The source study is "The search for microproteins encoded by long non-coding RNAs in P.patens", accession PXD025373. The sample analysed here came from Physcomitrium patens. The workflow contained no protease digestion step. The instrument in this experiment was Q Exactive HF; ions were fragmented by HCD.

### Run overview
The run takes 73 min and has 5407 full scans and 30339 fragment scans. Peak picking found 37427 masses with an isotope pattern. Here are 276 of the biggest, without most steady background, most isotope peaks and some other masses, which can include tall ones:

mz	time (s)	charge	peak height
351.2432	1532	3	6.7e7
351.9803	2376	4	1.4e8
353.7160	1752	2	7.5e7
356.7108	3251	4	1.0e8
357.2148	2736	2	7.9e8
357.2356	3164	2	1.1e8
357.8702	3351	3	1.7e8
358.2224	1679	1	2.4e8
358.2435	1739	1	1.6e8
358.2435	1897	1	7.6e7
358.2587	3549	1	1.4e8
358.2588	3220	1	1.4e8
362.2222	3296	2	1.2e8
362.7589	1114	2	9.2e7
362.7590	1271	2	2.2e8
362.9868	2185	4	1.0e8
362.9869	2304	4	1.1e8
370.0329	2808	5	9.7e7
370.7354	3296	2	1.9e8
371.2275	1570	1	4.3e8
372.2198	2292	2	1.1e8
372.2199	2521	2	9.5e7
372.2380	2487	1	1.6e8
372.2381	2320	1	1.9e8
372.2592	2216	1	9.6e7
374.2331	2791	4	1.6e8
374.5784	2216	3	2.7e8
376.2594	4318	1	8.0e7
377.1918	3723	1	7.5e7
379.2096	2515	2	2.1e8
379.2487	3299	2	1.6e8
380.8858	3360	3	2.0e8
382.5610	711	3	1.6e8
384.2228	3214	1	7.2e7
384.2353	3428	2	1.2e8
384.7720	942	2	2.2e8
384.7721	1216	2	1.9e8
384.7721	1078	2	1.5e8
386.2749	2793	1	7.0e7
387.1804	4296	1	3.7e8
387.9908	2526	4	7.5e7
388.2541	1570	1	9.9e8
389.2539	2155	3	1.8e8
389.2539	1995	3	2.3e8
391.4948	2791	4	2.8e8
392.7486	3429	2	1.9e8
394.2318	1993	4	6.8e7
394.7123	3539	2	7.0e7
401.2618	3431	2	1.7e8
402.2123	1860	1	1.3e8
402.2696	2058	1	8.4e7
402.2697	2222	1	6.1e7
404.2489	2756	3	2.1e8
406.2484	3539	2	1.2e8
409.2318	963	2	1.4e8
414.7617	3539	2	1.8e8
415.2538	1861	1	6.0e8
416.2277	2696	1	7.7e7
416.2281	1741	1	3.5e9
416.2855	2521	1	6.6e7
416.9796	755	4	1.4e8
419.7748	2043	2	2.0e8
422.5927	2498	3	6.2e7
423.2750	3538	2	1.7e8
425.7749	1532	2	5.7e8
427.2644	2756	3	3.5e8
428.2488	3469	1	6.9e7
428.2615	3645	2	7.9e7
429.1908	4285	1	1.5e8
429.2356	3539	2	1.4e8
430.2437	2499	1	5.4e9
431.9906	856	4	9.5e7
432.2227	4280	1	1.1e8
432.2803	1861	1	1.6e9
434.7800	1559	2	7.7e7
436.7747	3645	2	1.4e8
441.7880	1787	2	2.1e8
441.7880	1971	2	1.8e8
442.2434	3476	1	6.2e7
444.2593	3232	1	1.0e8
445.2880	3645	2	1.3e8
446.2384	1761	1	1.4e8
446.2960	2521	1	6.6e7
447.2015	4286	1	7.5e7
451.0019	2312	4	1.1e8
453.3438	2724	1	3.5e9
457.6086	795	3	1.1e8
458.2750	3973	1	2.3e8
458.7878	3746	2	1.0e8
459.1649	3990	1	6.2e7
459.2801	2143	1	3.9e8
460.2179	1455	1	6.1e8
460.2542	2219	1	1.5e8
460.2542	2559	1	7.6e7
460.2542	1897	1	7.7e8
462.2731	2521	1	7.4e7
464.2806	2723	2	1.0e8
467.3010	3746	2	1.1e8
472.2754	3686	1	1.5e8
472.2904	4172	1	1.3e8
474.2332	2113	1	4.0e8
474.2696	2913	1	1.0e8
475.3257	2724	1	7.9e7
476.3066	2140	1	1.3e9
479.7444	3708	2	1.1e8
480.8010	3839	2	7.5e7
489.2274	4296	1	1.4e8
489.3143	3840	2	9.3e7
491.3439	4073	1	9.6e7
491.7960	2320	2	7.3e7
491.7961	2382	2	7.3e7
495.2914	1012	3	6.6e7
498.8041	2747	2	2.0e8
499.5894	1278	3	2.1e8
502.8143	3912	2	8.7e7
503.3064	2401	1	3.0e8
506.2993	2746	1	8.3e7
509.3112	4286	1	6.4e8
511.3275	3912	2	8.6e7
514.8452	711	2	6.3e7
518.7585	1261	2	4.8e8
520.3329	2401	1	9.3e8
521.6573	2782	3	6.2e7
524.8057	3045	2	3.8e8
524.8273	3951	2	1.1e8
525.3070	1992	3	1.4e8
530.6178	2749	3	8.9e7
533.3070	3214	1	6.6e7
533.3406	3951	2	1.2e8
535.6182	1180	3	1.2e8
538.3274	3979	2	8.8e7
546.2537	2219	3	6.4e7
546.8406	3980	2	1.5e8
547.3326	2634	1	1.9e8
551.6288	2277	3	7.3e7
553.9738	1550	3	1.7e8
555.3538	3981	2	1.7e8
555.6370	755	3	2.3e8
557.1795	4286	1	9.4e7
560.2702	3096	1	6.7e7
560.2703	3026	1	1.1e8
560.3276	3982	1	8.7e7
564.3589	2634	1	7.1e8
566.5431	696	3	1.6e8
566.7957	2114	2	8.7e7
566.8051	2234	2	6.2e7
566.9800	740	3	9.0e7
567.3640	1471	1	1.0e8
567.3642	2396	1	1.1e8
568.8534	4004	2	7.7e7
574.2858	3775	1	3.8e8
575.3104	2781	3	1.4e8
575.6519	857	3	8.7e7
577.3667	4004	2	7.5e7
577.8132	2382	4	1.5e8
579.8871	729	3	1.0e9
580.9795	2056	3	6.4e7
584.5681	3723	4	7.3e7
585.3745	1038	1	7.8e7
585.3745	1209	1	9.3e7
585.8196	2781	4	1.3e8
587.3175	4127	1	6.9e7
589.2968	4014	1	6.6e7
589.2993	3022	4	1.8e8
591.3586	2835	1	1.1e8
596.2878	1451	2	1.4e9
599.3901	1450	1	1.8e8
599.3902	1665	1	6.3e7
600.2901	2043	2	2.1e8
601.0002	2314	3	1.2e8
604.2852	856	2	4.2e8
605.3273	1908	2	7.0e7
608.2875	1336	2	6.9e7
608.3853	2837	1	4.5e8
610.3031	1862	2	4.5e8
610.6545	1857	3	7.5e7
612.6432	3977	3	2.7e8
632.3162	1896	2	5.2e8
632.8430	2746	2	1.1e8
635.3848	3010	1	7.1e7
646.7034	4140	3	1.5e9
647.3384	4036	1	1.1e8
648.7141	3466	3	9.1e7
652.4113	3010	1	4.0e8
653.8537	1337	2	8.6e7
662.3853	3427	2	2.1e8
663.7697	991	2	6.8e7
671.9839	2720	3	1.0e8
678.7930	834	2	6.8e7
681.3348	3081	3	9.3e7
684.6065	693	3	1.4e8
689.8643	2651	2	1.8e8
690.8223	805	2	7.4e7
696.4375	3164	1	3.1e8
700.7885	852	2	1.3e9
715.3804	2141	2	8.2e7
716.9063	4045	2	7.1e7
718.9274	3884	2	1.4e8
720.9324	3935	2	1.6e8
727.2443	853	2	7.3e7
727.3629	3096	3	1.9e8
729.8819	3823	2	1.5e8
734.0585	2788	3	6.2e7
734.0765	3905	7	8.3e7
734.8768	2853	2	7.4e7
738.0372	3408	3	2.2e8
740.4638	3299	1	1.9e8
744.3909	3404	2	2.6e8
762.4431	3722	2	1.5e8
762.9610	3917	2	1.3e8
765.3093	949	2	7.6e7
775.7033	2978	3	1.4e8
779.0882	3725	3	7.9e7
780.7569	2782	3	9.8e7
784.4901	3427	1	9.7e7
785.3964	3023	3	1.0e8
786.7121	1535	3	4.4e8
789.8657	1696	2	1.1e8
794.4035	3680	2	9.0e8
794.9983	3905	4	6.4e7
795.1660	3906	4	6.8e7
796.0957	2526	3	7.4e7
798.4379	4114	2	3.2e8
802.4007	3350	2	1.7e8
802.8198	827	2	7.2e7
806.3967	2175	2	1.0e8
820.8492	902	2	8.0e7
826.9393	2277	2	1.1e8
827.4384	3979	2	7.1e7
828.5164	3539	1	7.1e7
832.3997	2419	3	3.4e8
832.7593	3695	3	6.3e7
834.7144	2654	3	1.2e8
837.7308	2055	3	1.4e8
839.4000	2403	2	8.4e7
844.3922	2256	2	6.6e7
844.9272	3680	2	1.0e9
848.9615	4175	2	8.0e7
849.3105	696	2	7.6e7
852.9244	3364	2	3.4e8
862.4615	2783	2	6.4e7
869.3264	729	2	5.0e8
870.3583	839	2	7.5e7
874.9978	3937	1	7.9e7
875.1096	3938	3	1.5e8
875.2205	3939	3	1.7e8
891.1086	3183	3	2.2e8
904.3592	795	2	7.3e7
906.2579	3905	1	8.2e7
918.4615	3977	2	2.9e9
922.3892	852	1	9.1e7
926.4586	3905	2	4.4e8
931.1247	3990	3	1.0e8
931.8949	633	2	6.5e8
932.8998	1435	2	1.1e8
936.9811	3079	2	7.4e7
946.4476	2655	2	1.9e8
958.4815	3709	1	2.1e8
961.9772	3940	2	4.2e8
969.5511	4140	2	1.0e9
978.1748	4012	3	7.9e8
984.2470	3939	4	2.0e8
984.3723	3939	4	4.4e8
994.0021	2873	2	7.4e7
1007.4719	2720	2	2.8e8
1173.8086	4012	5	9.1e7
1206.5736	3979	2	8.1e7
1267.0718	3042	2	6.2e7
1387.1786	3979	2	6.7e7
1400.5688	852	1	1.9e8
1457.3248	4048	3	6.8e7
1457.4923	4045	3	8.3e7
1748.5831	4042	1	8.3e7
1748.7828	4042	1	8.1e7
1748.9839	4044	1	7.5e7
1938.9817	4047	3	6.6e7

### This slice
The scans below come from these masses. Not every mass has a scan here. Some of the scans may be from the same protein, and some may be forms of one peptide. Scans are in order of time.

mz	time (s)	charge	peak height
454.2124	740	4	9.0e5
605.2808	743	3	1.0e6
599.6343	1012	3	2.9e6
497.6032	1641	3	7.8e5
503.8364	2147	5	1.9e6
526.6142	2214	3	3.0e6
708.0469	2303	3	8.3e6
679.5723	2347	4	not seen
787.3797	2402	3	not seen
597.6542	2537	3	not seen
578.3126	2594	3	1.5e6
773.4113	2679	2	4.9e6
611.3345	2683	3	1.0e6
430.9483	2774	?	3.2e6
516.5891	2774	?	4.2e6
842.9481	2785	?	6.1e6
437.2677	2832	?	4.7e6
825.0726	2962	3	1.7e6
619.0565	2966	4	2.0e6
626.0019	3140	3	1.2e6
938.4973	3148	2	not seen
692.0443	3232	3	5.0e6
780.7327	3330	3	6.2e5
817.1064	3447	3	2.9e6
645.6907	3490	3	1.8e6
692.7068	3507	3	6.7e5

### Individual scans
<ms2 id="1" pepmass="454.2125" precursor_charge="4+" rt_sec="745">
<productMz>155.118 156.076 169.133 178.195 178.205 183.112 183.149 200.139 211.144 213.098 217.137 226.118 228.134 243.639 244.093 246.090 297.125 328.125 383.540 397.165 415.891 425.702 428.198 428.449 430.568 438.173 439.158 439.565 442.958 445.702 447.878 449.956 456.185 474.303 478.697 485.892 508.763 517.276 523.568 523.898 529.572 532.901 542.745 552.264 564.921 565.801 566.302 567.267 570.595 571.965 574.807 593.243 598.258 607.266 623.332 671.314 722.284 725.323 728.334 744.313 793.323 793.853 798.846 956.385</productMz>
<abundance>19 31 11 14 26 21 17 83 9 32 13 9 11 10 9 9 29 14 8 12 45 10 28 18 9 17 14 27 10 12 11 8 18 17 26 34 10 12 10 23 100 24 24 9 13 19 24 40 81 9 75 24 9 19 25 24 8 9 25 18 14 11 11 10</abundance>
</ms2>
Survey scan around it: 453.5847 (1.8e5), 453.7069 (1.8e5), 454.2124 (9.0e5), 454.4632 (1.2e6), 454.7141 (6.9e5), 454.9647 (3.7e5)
Peaks accounted for: 156.076 = y1; 200.139 = a2; 213.098 = y2; 228.134 = b2; 244.093 = int(QD); 246.090 = int(MN); 297.125 = y5 2+; 328.125 = y3; 397.165 = y7 2+; 425.702 = y14 4+; 438.173 = y4-H2O; 439.158 = y4-NH3; 447.878 = y11 3+; 449.956 = precursor-NH3 4+; 456.185 = y4; 478.697 = y8 2+; 485.892 = y12 3+; 529.572 = y13 3+; 542.745 = y9 2+; 567.267 = y14 3+; 593.243 = y5; 598.258 = y10-H2O 2+; 607.266 = y10 2+; 671.314 = y11 2+; 722.284 = y6; 728.334 = y12 2+; 793.323 = y7; 793.853 = y13 2+; 956.385 = y8
First choice: NLMNKEKYAEHQDGH - very high, 99%

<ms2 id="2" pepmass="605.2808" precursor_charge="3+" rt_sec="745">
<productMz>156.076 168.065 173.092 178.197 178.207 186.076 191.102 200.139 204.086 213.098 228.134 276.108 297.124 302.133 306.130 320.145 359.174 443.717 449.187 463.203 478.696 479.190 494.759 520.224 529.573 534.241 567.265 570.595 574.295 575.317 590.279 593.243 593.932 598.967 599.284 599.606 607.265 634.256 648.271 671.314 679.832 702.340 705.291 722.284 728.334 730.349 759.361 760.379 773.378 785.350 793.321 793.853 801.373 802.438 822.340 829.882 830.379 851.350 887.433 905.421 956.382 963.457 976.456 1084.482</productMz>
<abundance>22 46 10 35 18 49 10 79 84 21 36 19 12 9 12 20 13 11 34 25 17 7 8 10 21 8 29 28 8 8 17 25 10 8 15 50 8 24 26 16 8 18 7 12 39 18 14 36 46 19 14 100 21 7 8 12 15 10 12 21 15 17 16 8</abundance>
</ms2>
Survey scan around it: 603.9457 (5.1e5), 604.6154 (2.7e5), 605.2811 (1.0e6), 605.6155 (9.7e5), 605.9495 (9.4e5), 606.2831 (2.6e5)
Same neutral mass as scan 1, in a different charge state and at about the same time. The peaks in common include that scan's y8, y8 2+, y10 2+, y11 2+, y12 2+, y13 2+, y13 3+ and y14 3+.
Peaks accounted for: 156.076 = y1; 200.139 = a2; 213.098 = y2; 228.134 = b2; 297.124 = y5 2+; 359.174 = b3; 478.696 = y8 2+; 529.573 = y13 3+; 567.265 = y14 3+; 593.243 = y5; 599.606 = precursor-NH3 3+; 607.265 = y10 2+; 671.314 = y11 2+; 679.832 = b11 2+; 722.284 = y6; 728.334 = y12 2+; 730.349 = b6; 793.321 = y7; 793.853 = y13 2+; 801.373 = b13 2+; 829.882 = b14 2+; 830.379 = b14 2+ iso1; 956.382 = y8; 1084.482 = y9
First choice: NLMNKEKYAEHQDGH - very high, 99%

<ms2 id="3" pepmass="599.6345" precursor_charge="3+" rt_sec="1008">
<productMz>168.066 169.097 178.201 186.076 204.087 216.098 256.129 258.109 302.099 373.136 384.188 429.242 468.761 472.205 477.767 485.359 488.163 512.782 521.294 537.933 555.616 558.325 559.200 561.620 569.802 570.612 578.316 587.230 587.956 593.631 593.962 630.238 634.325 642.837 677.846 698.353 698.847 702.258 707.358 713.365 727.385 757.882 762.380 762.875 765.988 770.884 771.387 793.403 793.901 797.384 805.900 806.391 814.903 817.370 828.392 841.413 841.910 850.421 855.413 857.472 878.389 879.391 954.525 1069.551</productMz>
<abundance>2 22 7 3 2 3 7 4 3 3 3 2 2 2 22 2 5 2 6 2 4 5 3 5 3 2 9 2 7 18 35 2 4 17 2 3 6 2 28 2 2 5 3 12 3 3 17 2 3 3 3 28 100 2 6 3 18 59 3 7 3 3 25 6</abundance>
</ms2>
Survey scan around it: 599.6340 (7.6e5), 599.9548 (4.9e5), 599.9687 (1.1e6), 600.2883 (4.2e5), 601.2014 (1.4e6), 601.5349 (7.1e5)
Peaks accounted for: 169.097 = b2; 216.098 = int(SQ); 256.129 = b3; 258.109 = int(QE); 373.136 = int(EEN); 384.188 = b4; 512.782 = y9-NH3 2+; 521.294 = y9 2+; 569.802 = y10-NH3 2+; 578.316 = y10 2+; 593.631 = precursor-H2O 3+; 593.962 = precursor-NH3 3+; 634.325 = y11-NH3 2+; 642.837 = y11 2+; 698.353 = y12-H2O 2+; 698.847 = y12-NH3 2+; 707.358 = y12 2+; 727.385 = y6-NH3; 762.380 = y13-H2O 2+; 762.875 = y13-NH3 2+; 771.387 = y13 2+; 805.900 = y14-H2O 2+; 806.391 = y14-NH3 2+; 814.903 = y14 2+; 841.413 = y15-H2O 2+; 841.910 = y15-NH3 2+; 850.421 = y15 2+
First choice: PASQEENPSLAVRREN - high, 90%

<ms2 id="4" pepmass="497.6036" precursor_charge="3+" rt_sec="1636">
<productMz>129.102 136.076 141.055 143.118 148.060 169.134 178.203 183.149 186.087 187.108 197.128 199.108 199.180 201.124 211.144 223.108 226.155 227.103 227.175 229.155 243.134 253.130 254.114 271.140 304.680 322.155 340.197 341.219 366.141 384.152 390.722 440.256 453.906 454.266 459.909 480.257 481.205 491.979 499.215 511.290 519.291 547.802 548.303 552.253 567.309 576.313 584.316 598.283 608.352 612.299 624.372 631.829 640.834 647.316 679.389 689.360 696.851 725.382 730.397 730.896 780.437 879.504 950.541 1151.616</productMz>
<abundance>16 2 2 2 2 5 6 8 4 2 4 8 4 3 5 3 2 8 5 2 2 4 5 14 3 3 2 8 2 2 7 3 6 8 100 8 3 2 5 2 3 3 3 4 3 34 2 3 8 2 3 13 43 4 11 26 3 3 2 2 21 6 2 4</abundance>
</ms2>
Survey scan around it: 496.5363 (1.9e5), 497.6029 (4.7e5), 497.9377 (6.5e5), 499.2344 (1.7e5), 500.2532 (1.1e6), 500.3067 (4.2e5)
Peaks accounted for: 183.149 = a2; 199.108 = int(PE-CO); 201.124 = int(VT); 211.144 = b2; 223.108 = y2; 227.103 = int(PE); 304.680 = y5 2+; 340.197 = y6 2+; 390.722 = y7 2+; 440.256 = y8 2+; 459.909 = y14 3+; 480.257 = y4; 499.215 = int(PEGGSA); 519.291 = y10 2+; 547.802 = y11 2+; 548.303 = y11 2+ iso1; 567.309 = y12-H2O 2+; 576.313 = y12 2+; 608.352 = y5; 612.299 = b7; 631.829 = y13-H2O 2+; 640.834 = y13 2+; 679.389 = y6; 689.360 = y14 2+; 780.437 = y7; 879.504 = y8; 950.541 = y9; 1151.616 = y12
First choice: LPEGGSAVTAKTRFG - very high, 99%

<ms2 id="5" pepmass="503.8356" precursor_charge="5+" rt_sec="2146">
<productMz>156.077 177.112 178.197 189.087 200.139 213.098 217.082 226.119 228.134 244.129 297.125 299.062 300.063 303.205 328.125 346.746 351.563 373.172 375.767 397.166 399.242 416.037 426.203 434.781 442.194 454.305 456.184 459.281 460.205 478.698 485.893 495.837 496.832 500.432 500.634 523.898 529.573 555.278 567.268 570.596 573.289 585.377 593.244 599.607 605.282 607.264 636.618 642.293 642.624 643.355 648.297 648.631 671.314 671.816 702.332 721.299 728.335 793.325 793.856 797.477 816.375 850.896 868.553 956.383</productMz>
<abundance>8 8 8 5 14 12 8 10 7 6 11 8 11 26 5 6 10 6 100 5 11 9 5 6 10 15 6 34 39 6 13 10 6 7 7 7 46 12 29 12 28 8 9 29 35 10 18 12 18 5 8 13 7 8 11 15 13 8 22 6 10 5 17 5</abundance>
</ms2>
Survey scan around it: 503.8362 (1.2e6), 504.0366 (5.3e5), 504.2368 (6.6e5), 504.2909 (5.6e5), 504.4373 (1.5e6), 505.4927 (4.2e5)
Against scan 1, this peptide measures about 701.32 Da heavier. The peaks in common include scan 1's y8 2+, y10 2+, y11 2+, y12 2+, y12 3+, y13 2+, y13 3+ and y14 3+.
Peaks accounted for: 156.077 = y1; 189.087 = int(SE-CO); 200.139 = int(NL-CO); 213.098 = y2; 217.082 = int(SE); 226.119 = b2-H2O; 228.134 = int(NL); 244.129 = b2; 297.125 = y5 2+; 328.125 = y3; 397.166 = y7 2+; 442.194 = b4-H2O; 456.184 = y4; 460.205 = b4; 478.698 = y8 2+; 485.893 = y12 3+; 500.432 = precursor-NH3 5+; 500.634 = precursor-NH3 5+ iso1; 529.573 = y13 3+; 555.278 = b5-H2O; 567.268 = y14 3+; 573.289 = b5; 593.244 = y5; 605.282 = y15 3+; 607.264 = y10 2+; 648.297 = y16 3+; 648.631 = y16 3+ iso1; 671.314 = y11 2+; 671.816 = y11 2+ iso1; 702.332 = b6; 728.335 = y12 2+; 793.325 = y7; 793.856 = y13 2+; 816.375 = b7; 956.383 = y8
First choice: DKSELENLMNKEKYAEHQDGH - very high, 99%

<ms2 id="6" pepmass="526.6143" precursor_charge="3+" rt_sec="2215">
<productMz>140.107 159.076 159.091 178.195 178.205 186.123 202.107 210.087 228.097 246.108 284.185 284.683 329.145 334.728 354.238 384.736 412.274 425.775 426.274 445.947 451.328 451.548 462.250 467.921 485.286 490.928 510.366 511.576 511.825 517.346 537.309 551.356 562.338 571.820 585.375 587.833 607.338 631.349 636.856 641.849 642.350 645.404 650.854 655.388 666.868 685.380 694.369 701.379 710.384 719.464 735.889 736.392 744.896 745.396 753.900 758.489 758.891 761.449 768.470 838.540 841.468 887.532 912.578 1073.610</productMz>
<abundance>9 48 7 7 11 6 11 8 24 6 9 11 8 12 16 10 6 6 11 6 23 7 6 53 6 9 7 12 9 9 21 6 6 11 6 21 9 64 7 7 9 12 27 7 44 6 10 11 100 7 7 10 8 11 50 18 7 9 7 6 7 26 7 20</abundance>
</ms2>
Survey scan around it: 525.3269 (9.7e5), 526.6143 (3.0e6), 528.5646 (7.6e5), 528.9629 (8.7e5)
Peaks accounted for: 159.076 = b2; 159.091 = Imm-W; 228.097 = b3-H2O; 246.108 = b3; 517.346 = y4; 537.309 = y8 2+; 587.833 = y9 2+; 631.349 = y10 2+; 645.404 = y5; 666.868 = y11 2+; 701.379 = y12-H2O 2+; 710.384 = y12 2+; 744.896 = y13-H2O 2+; 745.396 = y13-H2O 2+ iso1; 753.900 = y13 2+; 758.489 = y6; 887.532 = y7; 1073.610 = y8
First choice: ASSASTWELQRKLT - very high, 99%

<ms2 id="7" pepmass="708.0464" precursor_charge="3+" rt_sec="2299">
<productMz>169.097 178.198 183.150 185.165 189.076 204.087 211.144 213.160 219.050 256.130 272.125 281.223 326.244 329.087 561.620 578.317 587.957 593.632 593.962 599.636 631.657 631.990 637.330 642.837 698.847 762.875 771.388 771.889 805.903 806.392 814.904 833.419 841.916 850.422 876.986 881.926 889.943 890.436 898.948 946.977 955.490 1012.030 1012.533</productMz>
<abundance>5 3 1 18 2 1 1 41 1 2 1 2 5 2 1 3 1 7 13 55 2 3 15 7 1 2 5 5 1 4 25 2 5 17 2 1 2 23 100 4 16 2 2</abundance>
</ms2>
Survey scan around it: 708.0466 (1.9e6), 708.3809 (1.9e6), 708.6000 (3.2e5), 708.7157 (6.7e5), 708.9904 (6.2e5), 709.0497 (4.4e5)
Relative to scan 3, this peptide measures about 325.24 Da heavier. The peaks in common include scan 3's y10 2+, y11 2+, y13 2+, y14 2+ and y15 2+.
Peaks accounted for: 169.097 = int(PA); 183.150 = int(LP-CO); 185.165 = a2; 211.144 = int(LP); 213.160 = b2; 256.130 = int(PAS); 326.244 = b3; 578.317 = y10 2+; 599.636 = y16 3+; 637.330 = y17 3+; 642.837 = y11 2+; 698.847 = y12-NH3 2+; 762.875 = y13-NH3 2+; 771.388 = y13 2+; 771.889 = y13 2+ iso1; 805.903 = y14-H2O 2+; 806.392 = y14-NH3 2+; 814.904 = y14 2+; 841.916 = y15-NH3 2+; 850.422 = y15 2+; 889.943 = y16-H2O 2+; 890.436 = y16-NH3 2+; 898.948 = y16 2+; 946.977 = y17-NH3 2+; 955.490 = y17 2+; 1012.030 = y18 2+; 1012.533 = y18 2+ iso1
First choice: VLLPASQEENPSLAVRREN - high, 90%

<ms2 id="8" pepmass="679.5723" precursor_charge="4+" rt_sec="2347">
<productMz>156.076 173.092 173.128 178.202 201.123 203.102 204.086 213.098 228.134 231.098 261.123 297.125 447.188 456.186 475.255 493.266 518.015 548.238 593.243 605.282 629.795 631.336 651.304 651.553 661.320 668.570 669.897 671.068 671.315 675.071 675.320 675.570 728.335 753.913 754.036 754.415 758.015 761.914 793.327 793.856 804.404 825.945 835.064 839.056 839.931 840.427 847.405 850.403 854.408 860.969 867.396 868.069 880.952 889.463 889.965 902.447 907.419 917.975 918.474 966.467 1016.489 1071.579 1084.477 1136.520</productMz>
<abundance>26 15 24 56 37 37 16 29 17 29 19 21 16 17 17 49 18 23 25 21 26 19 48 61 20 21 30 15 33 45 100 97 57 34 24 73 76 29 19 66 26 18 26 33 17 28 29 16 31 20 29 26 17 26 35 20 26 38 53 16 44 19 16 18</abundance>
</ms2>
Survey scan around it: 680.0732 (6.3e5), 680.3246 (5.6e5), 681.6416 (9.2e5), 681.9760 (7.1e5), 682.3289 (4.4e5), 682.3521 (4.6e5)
Against scan 5, this peptide measures about 200.12 Da heavier. The peaks in common include that scan's y4, y5, y5 2+, y7, y11 2+, y12 2+, y13 2+ and y15 3+. Shifted by that mass: that scan's b6 to 902.447 (b8 here), b7 to 1016.489 (b9 here).
Peaks accounted for: 156.076 = y1; 173.128 = a2; 201.123 = b2; 213.098 = y2; 228.134 = int(NL); 297.125 = y5 2+; 456.186 = y4; 593.243 = y5; 605.282 = y15 3+; 651.304 = y22 4+; 651.553 = y22 4+ iso1; 671.315 = y11 2+; 675.071 = precursor-H2O 4+; 675.320 = precursor-NH3 4+; 675.570 = precursor-NH3 4+ iso1; 728.335 = y12 2+; 754.036 = b19 3+; 758.015 = y19 3+; 793.327 = y7; 793.856 = y13 2+; 835.064 = b21 3+; 839.056 = y21 3+; 850.403 = y14 2+; 868.069 = y22 3+; 902.447 = b8; 907.419 = y15 2+; 1016.489 = b9; 1084.477 = y9; 1136.520 = y19 2+
First choice: LSDKSELENLMNKEKYAEHQDGH - very high, 99%

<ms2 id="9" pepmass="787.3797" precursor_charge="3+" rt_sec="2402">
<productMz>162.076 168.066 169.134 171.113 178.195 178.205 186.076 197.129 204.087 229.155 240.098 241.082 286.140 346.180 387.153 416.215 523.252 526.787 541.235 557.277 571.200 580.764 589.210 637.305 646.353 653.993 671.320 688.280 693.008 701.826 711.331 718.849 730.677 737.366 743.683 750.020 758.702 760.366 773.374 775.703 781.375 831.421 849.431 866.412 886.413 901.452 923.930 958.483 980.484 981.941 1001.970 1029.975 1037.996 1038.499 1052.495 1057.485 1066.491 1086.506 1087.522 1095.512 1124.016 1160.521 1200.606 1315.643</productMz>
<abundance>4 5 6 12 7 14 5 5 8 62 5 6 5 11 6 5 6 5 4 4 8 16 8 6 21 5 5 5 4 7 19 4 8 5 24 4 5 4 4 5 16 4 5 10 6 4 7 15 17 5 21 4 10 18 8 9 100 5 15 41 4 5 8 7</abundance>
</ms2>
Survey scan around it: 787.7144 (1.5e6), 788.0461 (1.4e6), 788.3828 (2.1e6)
Peaks accounted for: 171.113 = b2; 229.155 = y2; 286.140 = b3; 523.252 = b10 2+; 580.764 = b11 2+; 637.305 = b12 2+; 701.826 = b13 2+; 730.677 = y19 3+; 781.375 = precursor-H2O 3+; 901.452 = y15 2+; 958.483 = y8; 980.484 = y17 2+; 1001.970 = b18 2+; 1037.996 = y18 2+; 1038.499 = y18 2+ iso1; 1057.485 = b19-H2O 2+; 1066.491 = b19 2+; 1086.506 = y19-H2O 2+; 1087.522 = y9; 1095.512 = y19 2+; 1160.521 = b11; 1200.606 = y10; 1315.643 = y11
First choice: GLDDGTSRKDDIESDRIEEPL - very high, 99%

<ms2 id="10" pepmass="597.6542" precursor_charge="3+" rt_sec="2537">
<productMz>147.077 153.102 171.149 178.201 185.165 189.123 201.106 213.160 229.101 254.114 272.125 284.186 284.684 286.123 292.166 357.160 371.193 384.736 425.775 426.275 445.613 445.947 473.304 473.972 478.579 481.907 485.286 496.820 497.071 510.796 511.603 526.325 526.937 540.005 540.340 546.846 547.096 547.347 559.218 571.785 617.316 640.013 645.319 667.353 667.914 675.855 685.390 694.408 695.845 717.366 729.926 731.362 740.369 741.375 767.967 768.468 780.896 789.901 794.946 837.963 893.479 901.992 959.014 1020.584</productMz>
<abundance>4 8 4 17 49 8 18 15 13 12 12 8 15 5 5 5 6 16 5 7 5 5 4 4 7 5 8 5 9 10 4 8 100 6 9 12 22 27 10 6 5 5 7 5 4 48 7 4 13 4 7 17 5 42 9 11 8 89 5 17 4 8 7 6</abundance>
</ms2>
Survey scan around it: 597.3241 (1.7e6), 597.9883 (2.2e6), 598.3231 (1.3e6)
Peaks accounted for: 185.165 = a2; 189.123 = y2; 213.160 = b2; 286.123 = int(PMG); 357.160 = int(PMGA); 510.796 = y10 2+; 526.937 = y16 3+; 559.218 = int(PMGASD); 675.855 = y14 2+; 741.375 = y15 2+; 780.896 = y16-H2O 2+; 789.901 = y16 2+; 1020.584 = y10
First choice: VIPMGASDGGNKKVFTAV - high, 90%

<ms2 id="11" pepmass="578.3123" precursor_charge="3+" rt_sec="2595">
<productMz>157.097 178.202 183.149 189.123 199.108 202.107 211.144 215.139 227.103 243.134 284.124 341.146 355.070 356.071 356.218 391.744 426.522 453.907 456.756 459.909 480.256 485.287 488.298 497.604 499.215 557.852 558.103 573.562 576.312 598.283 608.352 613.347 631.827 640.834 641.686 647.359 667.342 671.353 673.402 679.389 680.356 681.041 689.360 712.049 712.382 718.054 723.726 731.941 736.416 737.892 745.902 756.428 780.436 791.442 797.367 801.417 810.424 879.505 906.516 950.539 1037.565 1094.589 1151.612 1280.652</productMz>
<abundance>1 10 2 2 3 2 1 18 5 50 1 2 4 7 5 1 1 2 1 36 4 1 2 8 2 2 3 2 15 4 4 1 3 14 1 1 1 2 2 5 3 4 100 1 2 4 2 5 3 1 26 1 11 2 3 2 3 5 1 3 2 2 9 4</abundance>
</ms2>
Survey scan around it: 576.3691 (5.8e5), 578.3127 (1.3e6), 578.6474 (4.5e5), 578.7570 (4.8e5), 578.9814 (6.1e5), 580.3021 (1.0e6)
Compared with scan 4, this peptide measures about 242.13 Da heavier. Recurring here: scan 4's y7, y8, y9, y12, y12 2+, y13 2+, y14 2+ and y14 3+.
Peaks accounted for: 183.149 = int(LP-CO); 199.108 = int(PE-CO); 211.144 = int(LP); 215.139 = a2; 227.103 = int(PE); 243.134 = b2; 284.124 = int(PEG); 341.146 = int(PEGG); 356.218 = b3; 459.909 = y14 3+; 480.256 = y4; 497.604 = y15 3+; 499.215 = int(PEGGSA); 576.312 = y12 2+; 608.352 = y5; 631.827 = y13-H2O 2+; 640.834 = y13 2+; 679.389 = y6; 680.356 = y14-H2O 2+; 689.360 = y14 2+; 745.902 = y15 2+; 780.436 = y7; 801.417 = y16-H2O 2+; 810.424 = y16 2+; 879.505 = y8; 950.539 = y9; 1037.565 = y10; 1094.589 = y11; 1151.612 = y12; 1280.652 = y13
First choice: IELPEGGSAVTAKTRFG - very high, 99%

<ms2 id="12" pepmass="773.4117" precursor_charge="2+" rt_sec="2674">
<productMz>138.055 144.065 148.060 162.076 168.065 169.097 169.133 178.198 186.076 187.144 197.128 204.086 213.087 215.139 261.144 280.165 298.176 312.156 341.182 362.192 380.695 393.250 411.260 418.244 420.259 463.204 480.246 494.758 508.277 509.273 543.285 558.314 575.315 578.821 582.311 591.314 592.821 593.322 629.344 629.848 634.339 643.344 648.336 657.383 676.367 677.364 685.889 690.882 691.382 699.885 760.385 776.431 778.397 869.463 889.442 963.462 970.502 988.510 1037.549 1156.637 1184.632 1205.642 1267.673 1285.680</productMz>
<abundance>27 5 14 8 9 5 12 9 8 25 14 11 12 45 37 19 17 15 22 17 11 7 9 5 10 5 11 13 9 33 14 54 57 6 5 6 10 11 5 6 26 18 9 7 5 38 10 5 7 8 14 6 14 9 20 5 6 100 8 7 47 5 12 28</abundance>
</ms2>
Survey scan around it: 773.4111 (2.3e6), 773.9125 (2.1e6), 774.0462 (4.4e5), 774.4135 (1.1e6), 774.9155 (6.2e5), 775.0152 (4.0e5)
Peaks accounted for: 148.060 = y1; 169.097 = int(PA); 169.133 = int(VP-CO); 187.144 = int(TL-CO); 197.128 = int(VP); 213.087 = b2; 215.139 = int(TL); 261.144 = y2; 280.165 = int(PVT-H2O); 298.176 = int(PVT); 312.156 = int(PDV); 341.182 = b3; 362.192 = y3; 411.260 = int(PVTL); 480.246 = int(PAPDV); 494.758 = b10 2+; 508.277 = int(PDVPV); 509.273 = b5; 543.285 = b11 2+; 558.314 = y5; 592.821 = b12 2+; 593.322 = b12 2+ iso1; 634.339 = b13-H2O 2+; 643.344 = b13 2+; 657.383 = y6; 677.364 = b7; 690.882 = b14-H2O 2+; 691.382 = b14-H2O 2+ iso1; 699.885 = b14 2+; 869.463 = y8; 889.442 = b9; 970.502 = b10-H2O; 988.510 = b10; 1037.549 = y10; 1156.637 = a12; 1184.632 = b12; 1205.642 = y12; 1267.673 = b13-H2O; 1285.680 = b13
First choice: PDKPAPAPDVPVTLE - very high, 99%

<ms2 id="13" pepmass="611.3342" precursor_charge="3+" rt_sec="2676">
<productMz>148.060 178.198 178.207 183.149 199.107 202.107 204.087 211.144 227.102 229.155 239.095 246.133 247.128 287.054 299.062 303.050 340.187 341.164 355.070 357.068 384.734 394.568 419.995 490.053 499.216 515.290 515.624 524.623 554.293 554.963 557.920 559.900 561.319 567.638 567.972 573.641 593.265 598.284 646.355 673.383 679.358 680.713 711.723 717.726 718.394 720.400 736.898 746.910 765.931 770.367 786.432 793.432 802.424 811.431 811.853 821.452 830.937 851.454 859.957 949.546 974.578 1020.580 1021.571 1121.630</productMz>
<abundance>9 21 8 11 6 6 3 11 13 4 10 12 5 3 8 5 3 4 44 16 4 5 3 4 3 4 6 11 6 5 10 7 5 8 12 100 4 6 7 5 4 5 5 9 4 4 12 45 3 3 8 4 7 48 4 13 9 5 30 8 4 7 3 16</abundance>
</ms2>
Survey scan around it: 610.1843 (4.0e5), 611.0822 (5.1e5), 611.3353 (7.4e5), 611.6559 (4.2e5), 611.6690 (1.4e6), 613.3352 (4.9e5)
Compared with scan 4, the neutral mass is about 341.19 Da heavier. Shared peaks include that scan's b2. Shifted by that mass, divided by the ion's charge: scan 4's y4 to 821.452 (y7 here), y5 to 949.546 (y8 here), y6 to 1020.580 (y9 here), y7 to 1121.630 (y10 here), y7 2+ to 561.319 (y10 2+ here).
Peaks accounted for: 148.060 = y1; 183.149 = a2; 211.144 = b2; 247.128 = y2; 340.187 = b3; 499.216 = int(PEGGSA); 561.319 = y10 2+; 573.641 = y17 3+; 718.394 = y14 2+; 720.400 = y6; 736.898 = b15 2+; 746.910 = y15 2+; 793.432 = b16 2+; 802.424 = y16-H2O 2+; 811.431 = y16 2+; 821.452 = y7; 859.957 = y17 2+; 949.546 = y8; 1020.580 = y9; 1121.630 = y10
First choice: LPEGGSAVTAKTRFGLVE - very high, 99%

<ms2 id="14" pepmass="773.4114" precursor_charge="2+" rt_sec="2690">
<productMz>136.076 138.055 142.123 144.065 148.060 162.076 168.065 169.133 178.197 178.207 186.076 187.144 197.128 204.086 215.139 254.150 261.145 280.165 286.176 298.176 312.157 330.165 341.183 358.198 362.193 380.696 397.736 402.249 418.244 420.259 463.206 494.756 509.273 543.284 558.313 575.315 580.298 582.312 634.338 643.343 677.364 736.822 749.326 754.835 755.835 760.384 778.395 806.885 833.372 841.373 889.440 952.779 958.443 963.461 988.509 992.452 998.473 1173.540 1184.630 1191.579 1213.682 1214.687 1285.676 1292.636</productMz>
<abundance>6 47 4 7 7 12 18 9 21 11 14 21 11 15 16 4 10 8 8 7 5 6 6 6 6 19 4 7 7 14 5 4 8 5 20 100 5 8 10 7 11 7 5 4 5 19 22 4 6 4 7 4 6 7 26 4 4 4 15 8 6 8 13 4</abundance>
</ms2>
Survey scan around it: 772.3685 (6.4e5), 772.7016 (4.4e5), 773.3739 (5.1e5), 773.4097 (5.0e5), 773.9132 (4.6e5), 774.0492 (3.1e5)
The same precursor as scan 12 and at about the same time. Shared peaks include that scan's b11 2+, b12, b13, b13 2+, y1, y2, y3 and y5.
Peaks accounted for: 148.060 = y1; 261.145 = y2; 280.165 = int(PVT-H2O); 298.176 = int(PVT); 312.157 = int(PDV); 341.183 = b3; 362.193 = y3; 494.756 = b10 2+; 509.273 = b5; 543.284 = b11 2+; 558.313 = y5; 634.338 = b13-H2O 2+; 643.343 = b13 2+; 677.364 = b7; 889.440 = b9; 988.509 = b10; 1184.630 = b12; 1285.676 = b13
First choice: PDKPAPAPDVPVTLE - very high, 99%

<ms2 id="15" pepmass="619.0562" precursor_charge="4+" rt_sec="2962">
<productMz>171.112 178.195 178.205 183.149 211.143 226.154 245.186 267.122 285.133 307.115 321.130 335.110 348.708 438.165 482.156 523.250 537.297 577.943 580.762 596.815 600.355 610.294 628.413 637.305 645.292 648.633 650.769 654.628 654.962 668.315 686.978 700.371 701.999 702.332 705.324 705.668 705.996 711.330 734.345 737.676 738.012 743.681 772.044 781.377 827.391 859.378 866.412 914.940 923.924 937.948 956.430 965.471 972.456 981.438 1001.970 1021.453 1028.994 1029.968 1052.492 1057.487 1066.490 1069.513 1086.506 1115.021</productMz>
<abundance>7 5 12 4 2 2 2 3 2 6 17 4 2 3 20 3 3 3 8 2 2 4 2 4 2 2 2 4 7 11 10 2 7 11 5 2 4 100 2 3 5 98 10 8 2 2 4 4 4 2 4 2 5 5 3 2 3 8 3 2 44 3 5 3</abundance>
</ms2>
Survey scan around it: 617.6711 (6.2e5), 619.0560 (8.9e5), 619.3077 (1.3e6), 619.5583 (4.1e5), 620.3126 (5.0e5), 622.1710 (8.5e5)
Against scan 9, the neutral mass is about 113.08 Da heavier. The peaks in common include that scan's b2, b10 2+, b11 2+, b12 2+, b18 2+ and b19 2+.
Peaks accounted for: 171.112 = b2; 183.149 = int(PL-CO); 211.143 = int(PL); 245.186 = y2; 523.250 = b10 2+; 580.762 = b11 2+; 637.305 = b12 2+; 668.315 = b18 3+; 711.330 = b19 3+; 743.681 = b20 3+; 781.377 = b21 3+; 1001.970 = b18 2+; 1057.487 = b19-H2O 2+; 1066.490 = b19 2+; 1115.021 = b20 2+
First choice: GLDDGTSRKDDIESDRIEEPLL - high, 90%

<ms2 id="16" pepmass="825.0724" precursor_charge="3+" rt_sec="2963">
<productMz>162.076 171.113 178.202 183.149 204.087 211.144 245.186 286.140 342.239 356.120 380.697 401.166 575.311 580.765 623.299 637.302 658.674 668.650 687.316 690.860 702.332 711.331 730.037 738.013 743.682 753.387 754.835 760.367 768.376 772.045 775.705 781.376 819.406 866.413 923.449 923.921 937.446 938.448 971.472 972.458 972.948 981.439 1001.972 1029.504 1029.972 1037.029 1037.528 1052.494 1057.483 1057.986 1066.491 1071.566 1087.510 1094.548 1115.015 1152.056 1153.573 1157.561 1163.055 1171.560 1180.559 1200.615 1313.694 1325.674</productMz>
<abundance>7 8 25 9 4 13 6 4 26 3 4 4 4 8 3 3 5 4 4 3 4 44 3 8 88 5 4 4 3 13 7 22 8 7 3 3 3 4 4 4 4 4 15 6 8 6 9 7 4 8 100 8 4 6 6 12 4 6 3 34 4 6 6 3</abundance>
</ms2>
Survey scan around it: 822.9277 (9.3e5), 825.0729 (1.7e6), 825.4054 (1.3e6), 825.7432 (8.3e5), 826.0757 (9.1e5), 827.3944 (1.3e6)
Same neutral mass as scan 15, at another charge and at about the same time. The peaks in common include that scan's b2, b11 2+, b12 2+, b18 2+, b19 2+, b20 2+ and y2.
Peaks accounted for: 171.113 = b2; 183.149 = int(PL-CO); 211.144 = int(PL); 245.186 = y2; 286.140 = b3; 342.239 = y3; 401.166 = b4; 580.765 = b11 2+; 637.302 = b12 2+; 768.376 = y20 3+; 819.406 = precursor-NH3 3+; 937.446 = b17 2+; 1001.972 = b18 2+; 1037.029 = y18 2+; 1037.528 = y18 2+ iso1; 1057.483 = b19-H2O 2+; 1057.986 = b19-NH3 2+; 1066.491 = b19 2+; 1071.566 = y9; 1094.548 = y19 2+; 1115.015 = b20 2+; 1152.056 = y20 2+; 1163.055 = b21-NH3 2+; 1171.560 = b21 2+; 1200.615 = y10; 1313.694 = y11
First choice: GLDDGTSRKDDIESDRIEEPLL - very high, 99%

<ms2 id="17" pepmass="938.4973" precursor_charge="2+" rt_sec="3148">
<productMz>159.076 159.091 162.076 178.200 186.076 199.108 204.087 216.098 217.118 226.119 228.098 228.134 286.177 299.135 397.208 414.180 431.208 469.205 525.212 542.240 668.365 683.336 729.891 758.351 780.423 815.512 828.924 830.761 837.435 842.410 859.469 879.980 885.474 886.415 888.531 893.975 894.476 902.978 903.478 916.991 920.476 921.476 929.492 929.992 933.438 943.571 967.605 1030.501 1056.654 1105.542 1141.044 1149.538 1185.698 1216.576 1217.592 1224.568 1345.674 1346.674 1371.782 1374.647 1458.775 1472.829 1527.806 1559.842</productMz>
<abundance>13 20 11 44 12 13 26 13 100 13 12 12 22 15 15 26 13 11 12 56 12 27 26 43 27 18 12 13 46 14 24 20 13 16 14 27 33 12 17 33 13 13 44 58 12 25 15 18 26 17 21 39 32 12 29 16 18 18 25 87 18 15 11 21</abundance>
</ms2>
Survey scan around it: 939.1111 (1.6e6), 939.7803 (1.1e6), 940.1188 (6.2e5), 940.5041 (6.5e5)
Compared with scan 6, the neutral mass is about 298.16 Da heavier. The peaks in common include scan 6's b2. Shifted by that mass: that scan's y4 to 815.512 (y7 here), y5 to 943.571 (y8 here), y6 to 1056.654 (y9 here), y7 to 1185.698 (y10 here), y8 to 1371.782 (y11 here).
Peaks accounted for: 159.076 = b2; 159.091 = Imm-W; 216.098 = int(TN); 228.098 = b3-H2O; 228.134 = int(NL); 299.135 = b4-H2O; 729.891 = b13 2+; 780.423 = b14 2+; 815.512 = y7; 828.924 = b15-NH3 2+; 837.435 = b15 2+; 859.469 = y15 2+; 885.474 = b16-NH3 2+; 893.975 = b16 2+; 894.476 = y16-NH3 2+; 902.978 = y16 2+; 903.478 = y16 2+ iso1; 929.492 = precursor-H2O 2+; 929.992 = precursor-NH3 2+; 933.438 = b9; 943.571 = y8; 1056.654 = y9; 1185.698 = y10; 1217.592 = b11; 1345.674 = b12; 1346.674 = b12 iso1; 1371.782 = y11; 1458.775 = b13; 1472.829 = y12
First choice: ASSASTWELQRKLTNLA - very high, 99%

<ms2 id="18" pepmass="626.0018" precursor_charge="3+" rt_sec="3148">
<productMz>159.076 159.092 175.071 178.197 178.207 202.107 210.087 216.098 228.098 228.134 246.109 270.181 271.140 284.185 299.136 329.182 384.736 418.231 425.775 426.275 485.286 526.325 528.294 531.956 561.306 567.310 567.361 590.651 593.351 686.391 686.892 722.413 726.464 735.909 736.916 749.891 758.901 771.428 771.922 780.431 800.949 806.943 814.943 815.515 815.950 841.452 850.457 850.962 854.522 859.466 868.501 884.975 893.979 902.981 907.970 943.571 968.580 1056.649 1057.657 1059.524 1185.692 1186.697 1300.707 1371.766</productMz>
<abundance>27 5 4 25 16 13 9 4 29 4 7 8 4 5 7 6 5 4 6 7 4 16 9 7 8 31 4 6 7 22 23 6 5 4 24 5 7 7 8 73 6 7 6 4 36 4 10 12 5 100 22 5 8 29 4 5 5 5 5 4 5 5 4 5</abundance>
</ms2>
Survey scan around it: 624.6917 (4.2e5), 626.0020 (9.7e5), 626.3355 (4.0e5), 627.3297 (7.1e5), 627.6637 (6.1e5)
Same neutral mass as scan 17, in a different charge state and at about the same time. Shared peaks include that scan's b16 2+, y7, y8, y9, y10, y11, y15 2+ and y16 2+.
Peaks accounted for: 159.076 = b2; 159.092 = Imm-W; 175.071 = int(SS); 216.098 = int(TN); 228.098 = b3-H2O; 228.134 = int(NL); 246.109 = b3; 299.136 = b4-H2O; 329.182 = int(LTN); 418.231 = y4; 593.351 = y10 2+; 686.391 = y11 2+; 686.892 = y11 2+ iso1; 736.916 = y12 2+; 771.428 = y13-H2O 2+; 771.922 = y13-NH3 2+; 780.431 = y13 2+; 806.943 = y14-H2O 2+; 815.515 = y7; 815.950 = y14 2+; 850.457 = y15-H2O 2+; 850.962 = y15-NH3 2+; 859.466 = y15 2+; 884.975 = b16-H2O 2+; 893.979 = b16 2+; 902.981 = y16 2+; 943.571 = y8; 1056.649 = y9; 1057.657 = y9 iso1; 1185.692 = y10; 1186.697 = y10 iso1; 1371.766 = y11
First choice: ASSASTWELQRKLTNLA - very high, 99%

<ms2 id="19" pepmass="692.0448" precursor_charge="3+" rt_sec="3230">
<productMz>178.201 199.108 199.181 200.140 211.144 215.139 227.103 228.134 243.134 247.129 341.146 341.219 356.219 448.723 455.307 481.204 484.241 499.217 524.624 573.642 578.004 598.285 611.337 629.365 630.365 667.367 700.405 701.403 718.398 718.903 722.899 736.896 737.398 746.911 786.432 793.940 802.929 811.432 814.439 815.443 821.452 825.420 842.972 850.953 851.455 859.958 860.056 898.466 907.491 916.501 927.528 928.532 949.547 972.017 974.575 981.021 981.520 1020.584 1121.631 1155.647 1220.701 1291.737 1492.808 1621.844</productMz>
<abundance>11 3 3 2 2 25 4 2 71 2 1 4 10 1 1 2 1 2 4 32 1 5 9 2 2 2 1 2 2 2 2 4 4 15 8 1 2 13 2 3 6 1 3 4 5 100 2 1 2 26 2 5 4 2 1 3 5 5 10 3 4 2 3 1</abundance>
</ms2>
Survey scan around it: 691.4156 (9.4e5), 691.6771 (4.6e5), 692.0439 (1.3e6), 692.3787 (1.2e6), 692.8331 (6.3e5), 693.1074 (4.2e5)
Compared with scan 13, this peptide measures about 242.13 Da heavier. Recurring here: scan 13's y8, y9, y10, y14 2+, y15 2+, y16 2+, y17 2+ and y17 3+.
Peaks accounted for: 199.108 = int(PE-CO); 200.140 = int(AK); 211.144 = int(LP); 215.139 = a2; 227.103 = int(PE); 243.134 = b2; 247.129 = y2; 341.146 = int(PEGG); 356.219 = b3; 499.217 = int(PEGGSA); 573.642 = y17 3+; 611.337 = y18 3+; 718.398 = y14 2+; 718.903 = y14 2+ iso1; 746.911 = y15 2+; 811.432 = y16 2+; 821.452 = y7; 850.953 = y17-H2O 2+; 851.455 = y17-H2O 2+ iso1; 859.958 = y17 2+; 907.491 = y18-H2O 2+; 916.501 = y18 2+; 949.547 = y8; 972.017 = y19-H2O 2+; 981.021 = y19 2+; 981.520 = y19 2+ iso1; 1020.584 = y9; 1121.631 = y10; 1220.701 = y11; 1291.737 = y12; 1492.808 = y15; 1621.844 = y16
First choice: IELPEGGSAVTAKTRFGLVE - very high, 99%
Apparently also in the isolation window: LINIINAPLQGSK/2 at m/z 690.91, with 341.219 = b3; 629.365 = y6; 814.439 = y8; 927.528 = y9

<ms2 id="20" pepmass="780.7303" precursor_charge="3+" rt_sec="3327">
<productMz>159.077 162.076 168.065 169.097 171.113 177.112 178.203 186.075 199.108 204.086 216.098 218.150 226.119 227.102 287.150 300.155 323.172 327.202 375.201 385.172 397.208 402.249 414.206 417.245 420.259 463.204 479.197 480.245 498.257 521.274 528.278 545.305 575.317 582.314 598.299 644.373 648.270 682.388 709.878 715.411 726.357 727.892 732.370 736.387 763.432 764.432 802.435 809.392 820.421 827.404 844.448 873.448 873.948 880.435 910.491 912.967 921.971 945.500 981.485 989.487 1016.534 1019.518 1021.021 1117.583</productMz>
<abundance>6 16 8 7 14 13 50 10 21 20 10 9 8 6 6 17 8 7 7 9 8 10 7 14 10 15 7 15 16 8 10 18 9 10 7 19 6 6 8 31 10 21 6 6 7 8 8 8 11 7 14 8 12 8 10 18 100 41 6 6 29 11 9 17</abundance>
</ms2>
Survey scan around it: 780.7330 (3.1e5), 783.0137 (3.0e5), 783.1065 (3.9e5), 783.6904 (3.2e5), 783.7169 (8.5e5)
Peaks accounted for: 159.077 = a2; 171.113 = int(AV); 199.108 = int(PT); 218.150 = y2; 226.119 = int(PQ); 300.155 = b3; 323.172 = int(PPQ); 397.208 = b4; 417.245 = y4; 480.245 = b5-H2O; 498.257 = b5; 521.274 = int(PTPPQ); 528.278 = y5-NH3; 545.305 = y5; 598.299 = int(PPQFQ); 644.373 = y6; 715.411 = y7; 726.357 = int(PPQFQQ); 820.421 = b8; 844.448 = y8; 873.448 = y16 2+; 873.948 = y16 2+ iso1; 912.967 = y17-H2O 2+; 921.971 = y17 2+; 945.500 = y9; 1016.534 = y10; 1021.021 = y19 2+; 1117.583 = y11
First choice: ADLPTPPQFQQTATEAVQAQAK - very high, 99%

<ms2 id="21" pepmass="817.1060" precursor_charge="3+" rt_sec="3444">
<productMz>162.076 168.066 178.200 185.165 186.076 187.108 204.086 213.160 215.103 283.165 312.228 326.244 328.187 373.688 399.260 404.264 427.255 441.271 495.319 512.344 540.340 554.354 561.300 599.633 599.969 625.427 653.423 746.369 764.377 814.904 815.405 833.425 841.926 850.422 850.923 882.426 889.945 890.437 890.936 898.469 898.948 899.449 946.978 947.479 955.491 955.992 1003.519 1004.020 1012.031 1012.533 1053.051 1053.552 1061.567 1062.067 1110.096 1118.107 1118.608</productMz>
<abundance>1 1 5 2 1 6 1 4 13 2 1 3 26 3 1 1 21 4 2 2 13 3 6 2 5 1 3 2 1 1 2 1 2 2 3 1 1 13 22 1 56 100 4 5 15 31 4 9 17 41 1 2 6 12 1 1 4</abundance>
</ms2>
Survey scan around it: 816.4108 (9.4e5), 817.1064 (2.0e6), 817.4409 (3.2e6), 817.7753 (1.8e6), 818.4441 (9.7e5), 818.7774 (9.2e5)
Against scan 7, the neutral mass is about 327.18 Da heavier. Recurring here: that scan's y14 2+, y15 2+, y16 2+, y17 2+ and y18 2+. Moved by the same mass: scan 7's b2 to 540.340 (b5 here), b3 to 653.423 (b6 here).
Peaks accounted for: 185.165 = int(VL-CO); 187.108 = a2; 213.160 = int(VL); 215.103 = b2; 312.228 = int(VLV); 326.244 = int(LVL); 328.187 = b3; 399.260 = a4; 427.255 = b4; 512.344 = a5; 540.340 = b5; 625.427 = a6; 653.423 = b6; 814.904 = y14 2+; 815.405 = y14 2+ iso1; 850.422 = y15 2+; 850.923 = y15 2+ iso1; 889.945 = y16-H2O 2+; 890.437 = y16-NH3 2+; 890.936 = y16-NH3 2+ iso1; 898.948 = y16 2+; 899.449 = y16 2+ iso1; 946.978 = y17-NH3 2+; 947.479 = y17-NH3 2+ iso1; 955.491 = y17 2+; 955.992 = y17 2+ iso1; 1003.519 = y18-NH3 2+; 1004.020 = y18-NH3 2+ iso1; 1012.031 = y18 2+; 1012.533 = y18 2+ iso1; 1053.051 = y19-NH3 2+; 1053.552 = y19-NH3 2+ iso1; 1061.567 = y19 2+; 1062.067 = y19 2+ iso1; 1118.107 = y20 2+
First choice: DVLVLLPASQEENPSLAVRREN - high, 90%

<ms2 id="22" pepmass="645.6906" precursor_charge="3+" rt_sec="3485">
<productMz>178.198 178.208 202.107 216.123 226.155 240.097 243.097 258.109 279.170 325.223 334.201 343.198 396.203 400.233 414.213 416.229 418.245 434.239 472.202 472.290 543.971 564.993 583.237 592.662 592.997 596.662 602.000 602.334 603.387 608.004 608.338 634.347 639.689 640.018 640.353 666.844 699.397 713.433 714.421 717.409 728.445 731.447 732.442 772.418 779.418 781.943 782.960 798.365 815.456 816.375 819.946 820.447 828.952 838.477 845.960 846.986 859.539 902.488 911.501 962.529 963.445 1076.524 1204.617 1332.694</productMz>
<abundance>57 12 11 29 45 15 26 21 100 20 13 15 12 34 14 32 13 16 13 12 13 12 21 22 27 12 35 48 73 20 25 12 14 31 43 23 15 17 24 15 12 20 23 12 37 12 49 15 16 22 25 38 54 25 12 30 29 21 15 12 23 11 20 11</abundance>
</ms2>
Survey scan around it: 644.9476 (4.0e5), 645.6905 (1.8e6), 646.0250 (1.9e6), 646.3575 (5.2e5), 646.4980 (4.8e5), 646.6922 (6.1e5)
Peaks accounted for: 226.155 = int(PK); 240.097 = int(EQ-H2O); 243.097 = b2; 258.109 = int(EQ); 279.170 = y2; 325.223 = int(PKV); 472.202 = b4; 472.290 = int(PKVF); 564.993 = y14 3+; 583.237 = b5-H2O; 603.387 = y5; 639.689 = precursor-H2O 3+; 640.018 = precursor-NH3 3+; 640.353 = precursor-NH3 3+ iso1; 666.844 = b11 2+; 714.421 = y6-NH3; 731.447 = y6; 732.442 = y12 2+; 779.418 = b13 2+; 782.960 = y13 2+; 798.365 = b7-H2O; 816.375 = b7; 819.946 = b14-H2O 2+; 820.447 = b14-NH3 2+; 828.952 = b14 2+; 838.477 = y14-NH3 2+; 846.986 = y14 2+; 859.539 = y7; 902.488 = b15 2+; 911.501 = y15 2+; 963.445 = b8; 1076.524 = b9; 1204.617 = b10; 1332.694 = b11
First choice: [Acetyl]-AEQTEKSFLKQPKVFL - very high, 99%

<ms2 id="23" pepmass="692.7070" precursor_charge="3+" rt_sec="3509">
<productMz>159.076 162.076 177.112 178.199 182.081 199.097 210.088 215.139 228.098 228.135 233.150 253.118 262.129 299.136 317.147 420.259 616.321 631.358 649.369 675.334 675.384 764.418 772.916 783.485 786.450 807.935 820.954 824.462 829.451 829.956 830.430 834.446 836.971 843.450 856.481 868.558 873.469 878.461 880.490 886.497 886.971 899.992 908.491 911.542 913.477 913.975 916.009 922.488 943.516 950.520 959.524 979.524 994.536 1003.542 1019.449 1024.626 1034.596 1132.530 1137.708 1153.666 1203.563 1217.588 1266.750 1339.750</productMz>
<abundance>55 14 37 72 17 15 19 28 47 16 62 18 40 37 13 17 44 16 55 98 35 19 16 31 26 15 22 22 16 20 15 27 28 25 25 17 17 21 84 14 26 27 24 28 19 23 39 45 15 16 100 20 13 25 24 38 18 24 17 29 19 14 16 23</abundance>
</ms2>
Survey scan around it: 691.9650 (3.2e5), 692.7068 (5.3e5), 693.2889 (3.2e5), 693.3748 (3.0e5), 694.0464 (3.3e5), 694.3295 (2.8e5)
Peaks accounted for: 159.076 = b2; 215.139 = y2-H2O; 228.098 = b3-H2O; 233.150 = y2; 299.136 = b4-H2O; 317.147 = b4; 786.450 = y13 2+; 830.430 = b15 2+; 836.971 = y14 2+; 878.461 = b16-NH3 2+; 880.490 = y15 2+; 886.971 = b16 2+; 913.477 = b17-H2O 2+; 913.975 = b17-NH3 2+; 916.009 = y16 2+; 922.488 = b17 2+; 950.520 = y17-H2O 2+; 959.524 = y17 2+; 994.536 = y18-NH3 2+; 1217.588 = b11
First choice: ASSASTWELQRKLSNLALT - very high, 99%

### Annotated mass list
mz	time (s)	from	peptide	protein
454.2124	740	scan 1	NLMNKEKYAEHQDGH	Glycine cleavage system H protein (A0A7I4F9V8)
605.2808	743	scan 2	NLMNKEKYAEHQDGH	Glycine cleavage system H protein (A0A7I4F9V8)
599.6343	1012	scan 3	PASQEENPSLAVRREN	Choline transporter-like protein (A9TQR9)
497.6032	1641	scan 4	LPEGGSAVTAKTRFG	Glycine cleavage system H protein (A0A7I4F9V8)
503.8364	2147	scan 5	DKSELENLMNKEKYAEHQDGH	Glycine cleavage system H protein (A0A7I4F9V8)
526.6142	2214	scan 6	ASSASTWELQRKLT	60S acidic ribosomal protein P3 (A9TMJ4)
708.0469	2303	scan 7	VLLPASQEENPSLAVRREN	Choline transporter-like protein (A9TQR9)
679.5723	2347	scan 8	LSDKSELENLMNKEKYAEHQDGH	Glycine cleavage system H protein (A0A7I4F9V8)
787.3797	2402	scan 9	GLDDGTSRKDDIESDRIEEPL	Choline transporter-like protein (A9TQR9)
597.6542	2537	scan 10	VIPMGASDGGNKKVFTAV	Small ribosomal subunit protein uS17 N-terminal domain-containing protein (A9RQ30)
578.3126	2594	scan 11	IELPEGGSAVTAKTRFG	Glycine cleavage system H protein (A0A7I4F9V8)
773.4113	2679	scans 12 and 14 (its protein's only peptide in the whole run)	PDKPAPAPDVPVTLE	Uncharacterized protein (A9T2J9) (rests on one peptide)
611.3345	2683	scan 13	LPEGGSAVTAKTRFGLVE	Glycine cleavage system H protein (A0A7I4F9V8)
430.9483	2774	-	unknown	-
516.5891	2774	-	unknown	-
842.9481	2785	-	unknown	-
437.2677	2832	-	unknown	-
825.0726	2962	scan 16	GLDDGTSRKDDIESDRIEEPLL	Choline transporter-like protein (A9TQR9)
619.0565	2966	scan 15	GLDDGTSRKDDIESDRIEEPLL	Choline transporter-like protein (A9TQR9)
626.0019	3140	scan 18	ASSASTWELQRKLTNLA	60S acidic ribosomal protein P3 (A9TMJ4)
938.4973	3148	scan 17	ASSASTWELQRKLTNLA	60S acidic ribosomal protein P3 (A9TMJ4)
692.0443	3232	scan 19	IELPEGGSAVTAKTRFGLVE	Glycine cleavage system H protein (A0A7I4F9V8)
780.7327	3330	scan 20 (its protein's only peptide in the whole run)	ADLPTPPQFQQTATEAVQAQAK	AAA+ ATPase domain-containing protein (A0A2K1IVC6) (rests on one peptide)
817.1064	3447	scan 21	DVLVLLPASQEENPSLAVRREN	Choline transporter-like protein (A9TQR9)
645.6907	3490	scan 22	[Acetyl]-AEQTEKSFLKQPKVFL	Small ribosomal subunit protein uS17 N-terminal domain-containing protein (A9RQ30)
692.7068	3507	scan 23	ASSASTWELQRKLSNLALT	a variant or close relative of 60S acidic ribosomal protein P3 (A9TMJ4)

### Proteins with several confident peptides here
- Scans 1, 2, 4, 5, 8, 11, 13 and 19: 7 peptides of Glycine cleavage system H protein (LOC112272785, A0A7I4F9V8). These scans cover residues 91-110 and 155-177 of its 177 residues.
- Scans 3, 7, 9, 15, 16 and 21: 5 peptides of Choline transporter-like protein (LOC112292573, A9TQR9). These scans cover residues 2-23 and 558-579 of its 579 residues.
- Scans 6, 17, 18 and 23: 3 peptides of 60S acidic ribosomal protein P3 (LOC112274673, A9TMJ4) or of its close relatives.
- Scans 10 and 22: 2 peptides of Small ribosomal subunit protein uS17 N-terminal domain-containing protein (LOC112278056, A9RQ30). These scans cover residues 2-17 and 143-160 of its 160 residues.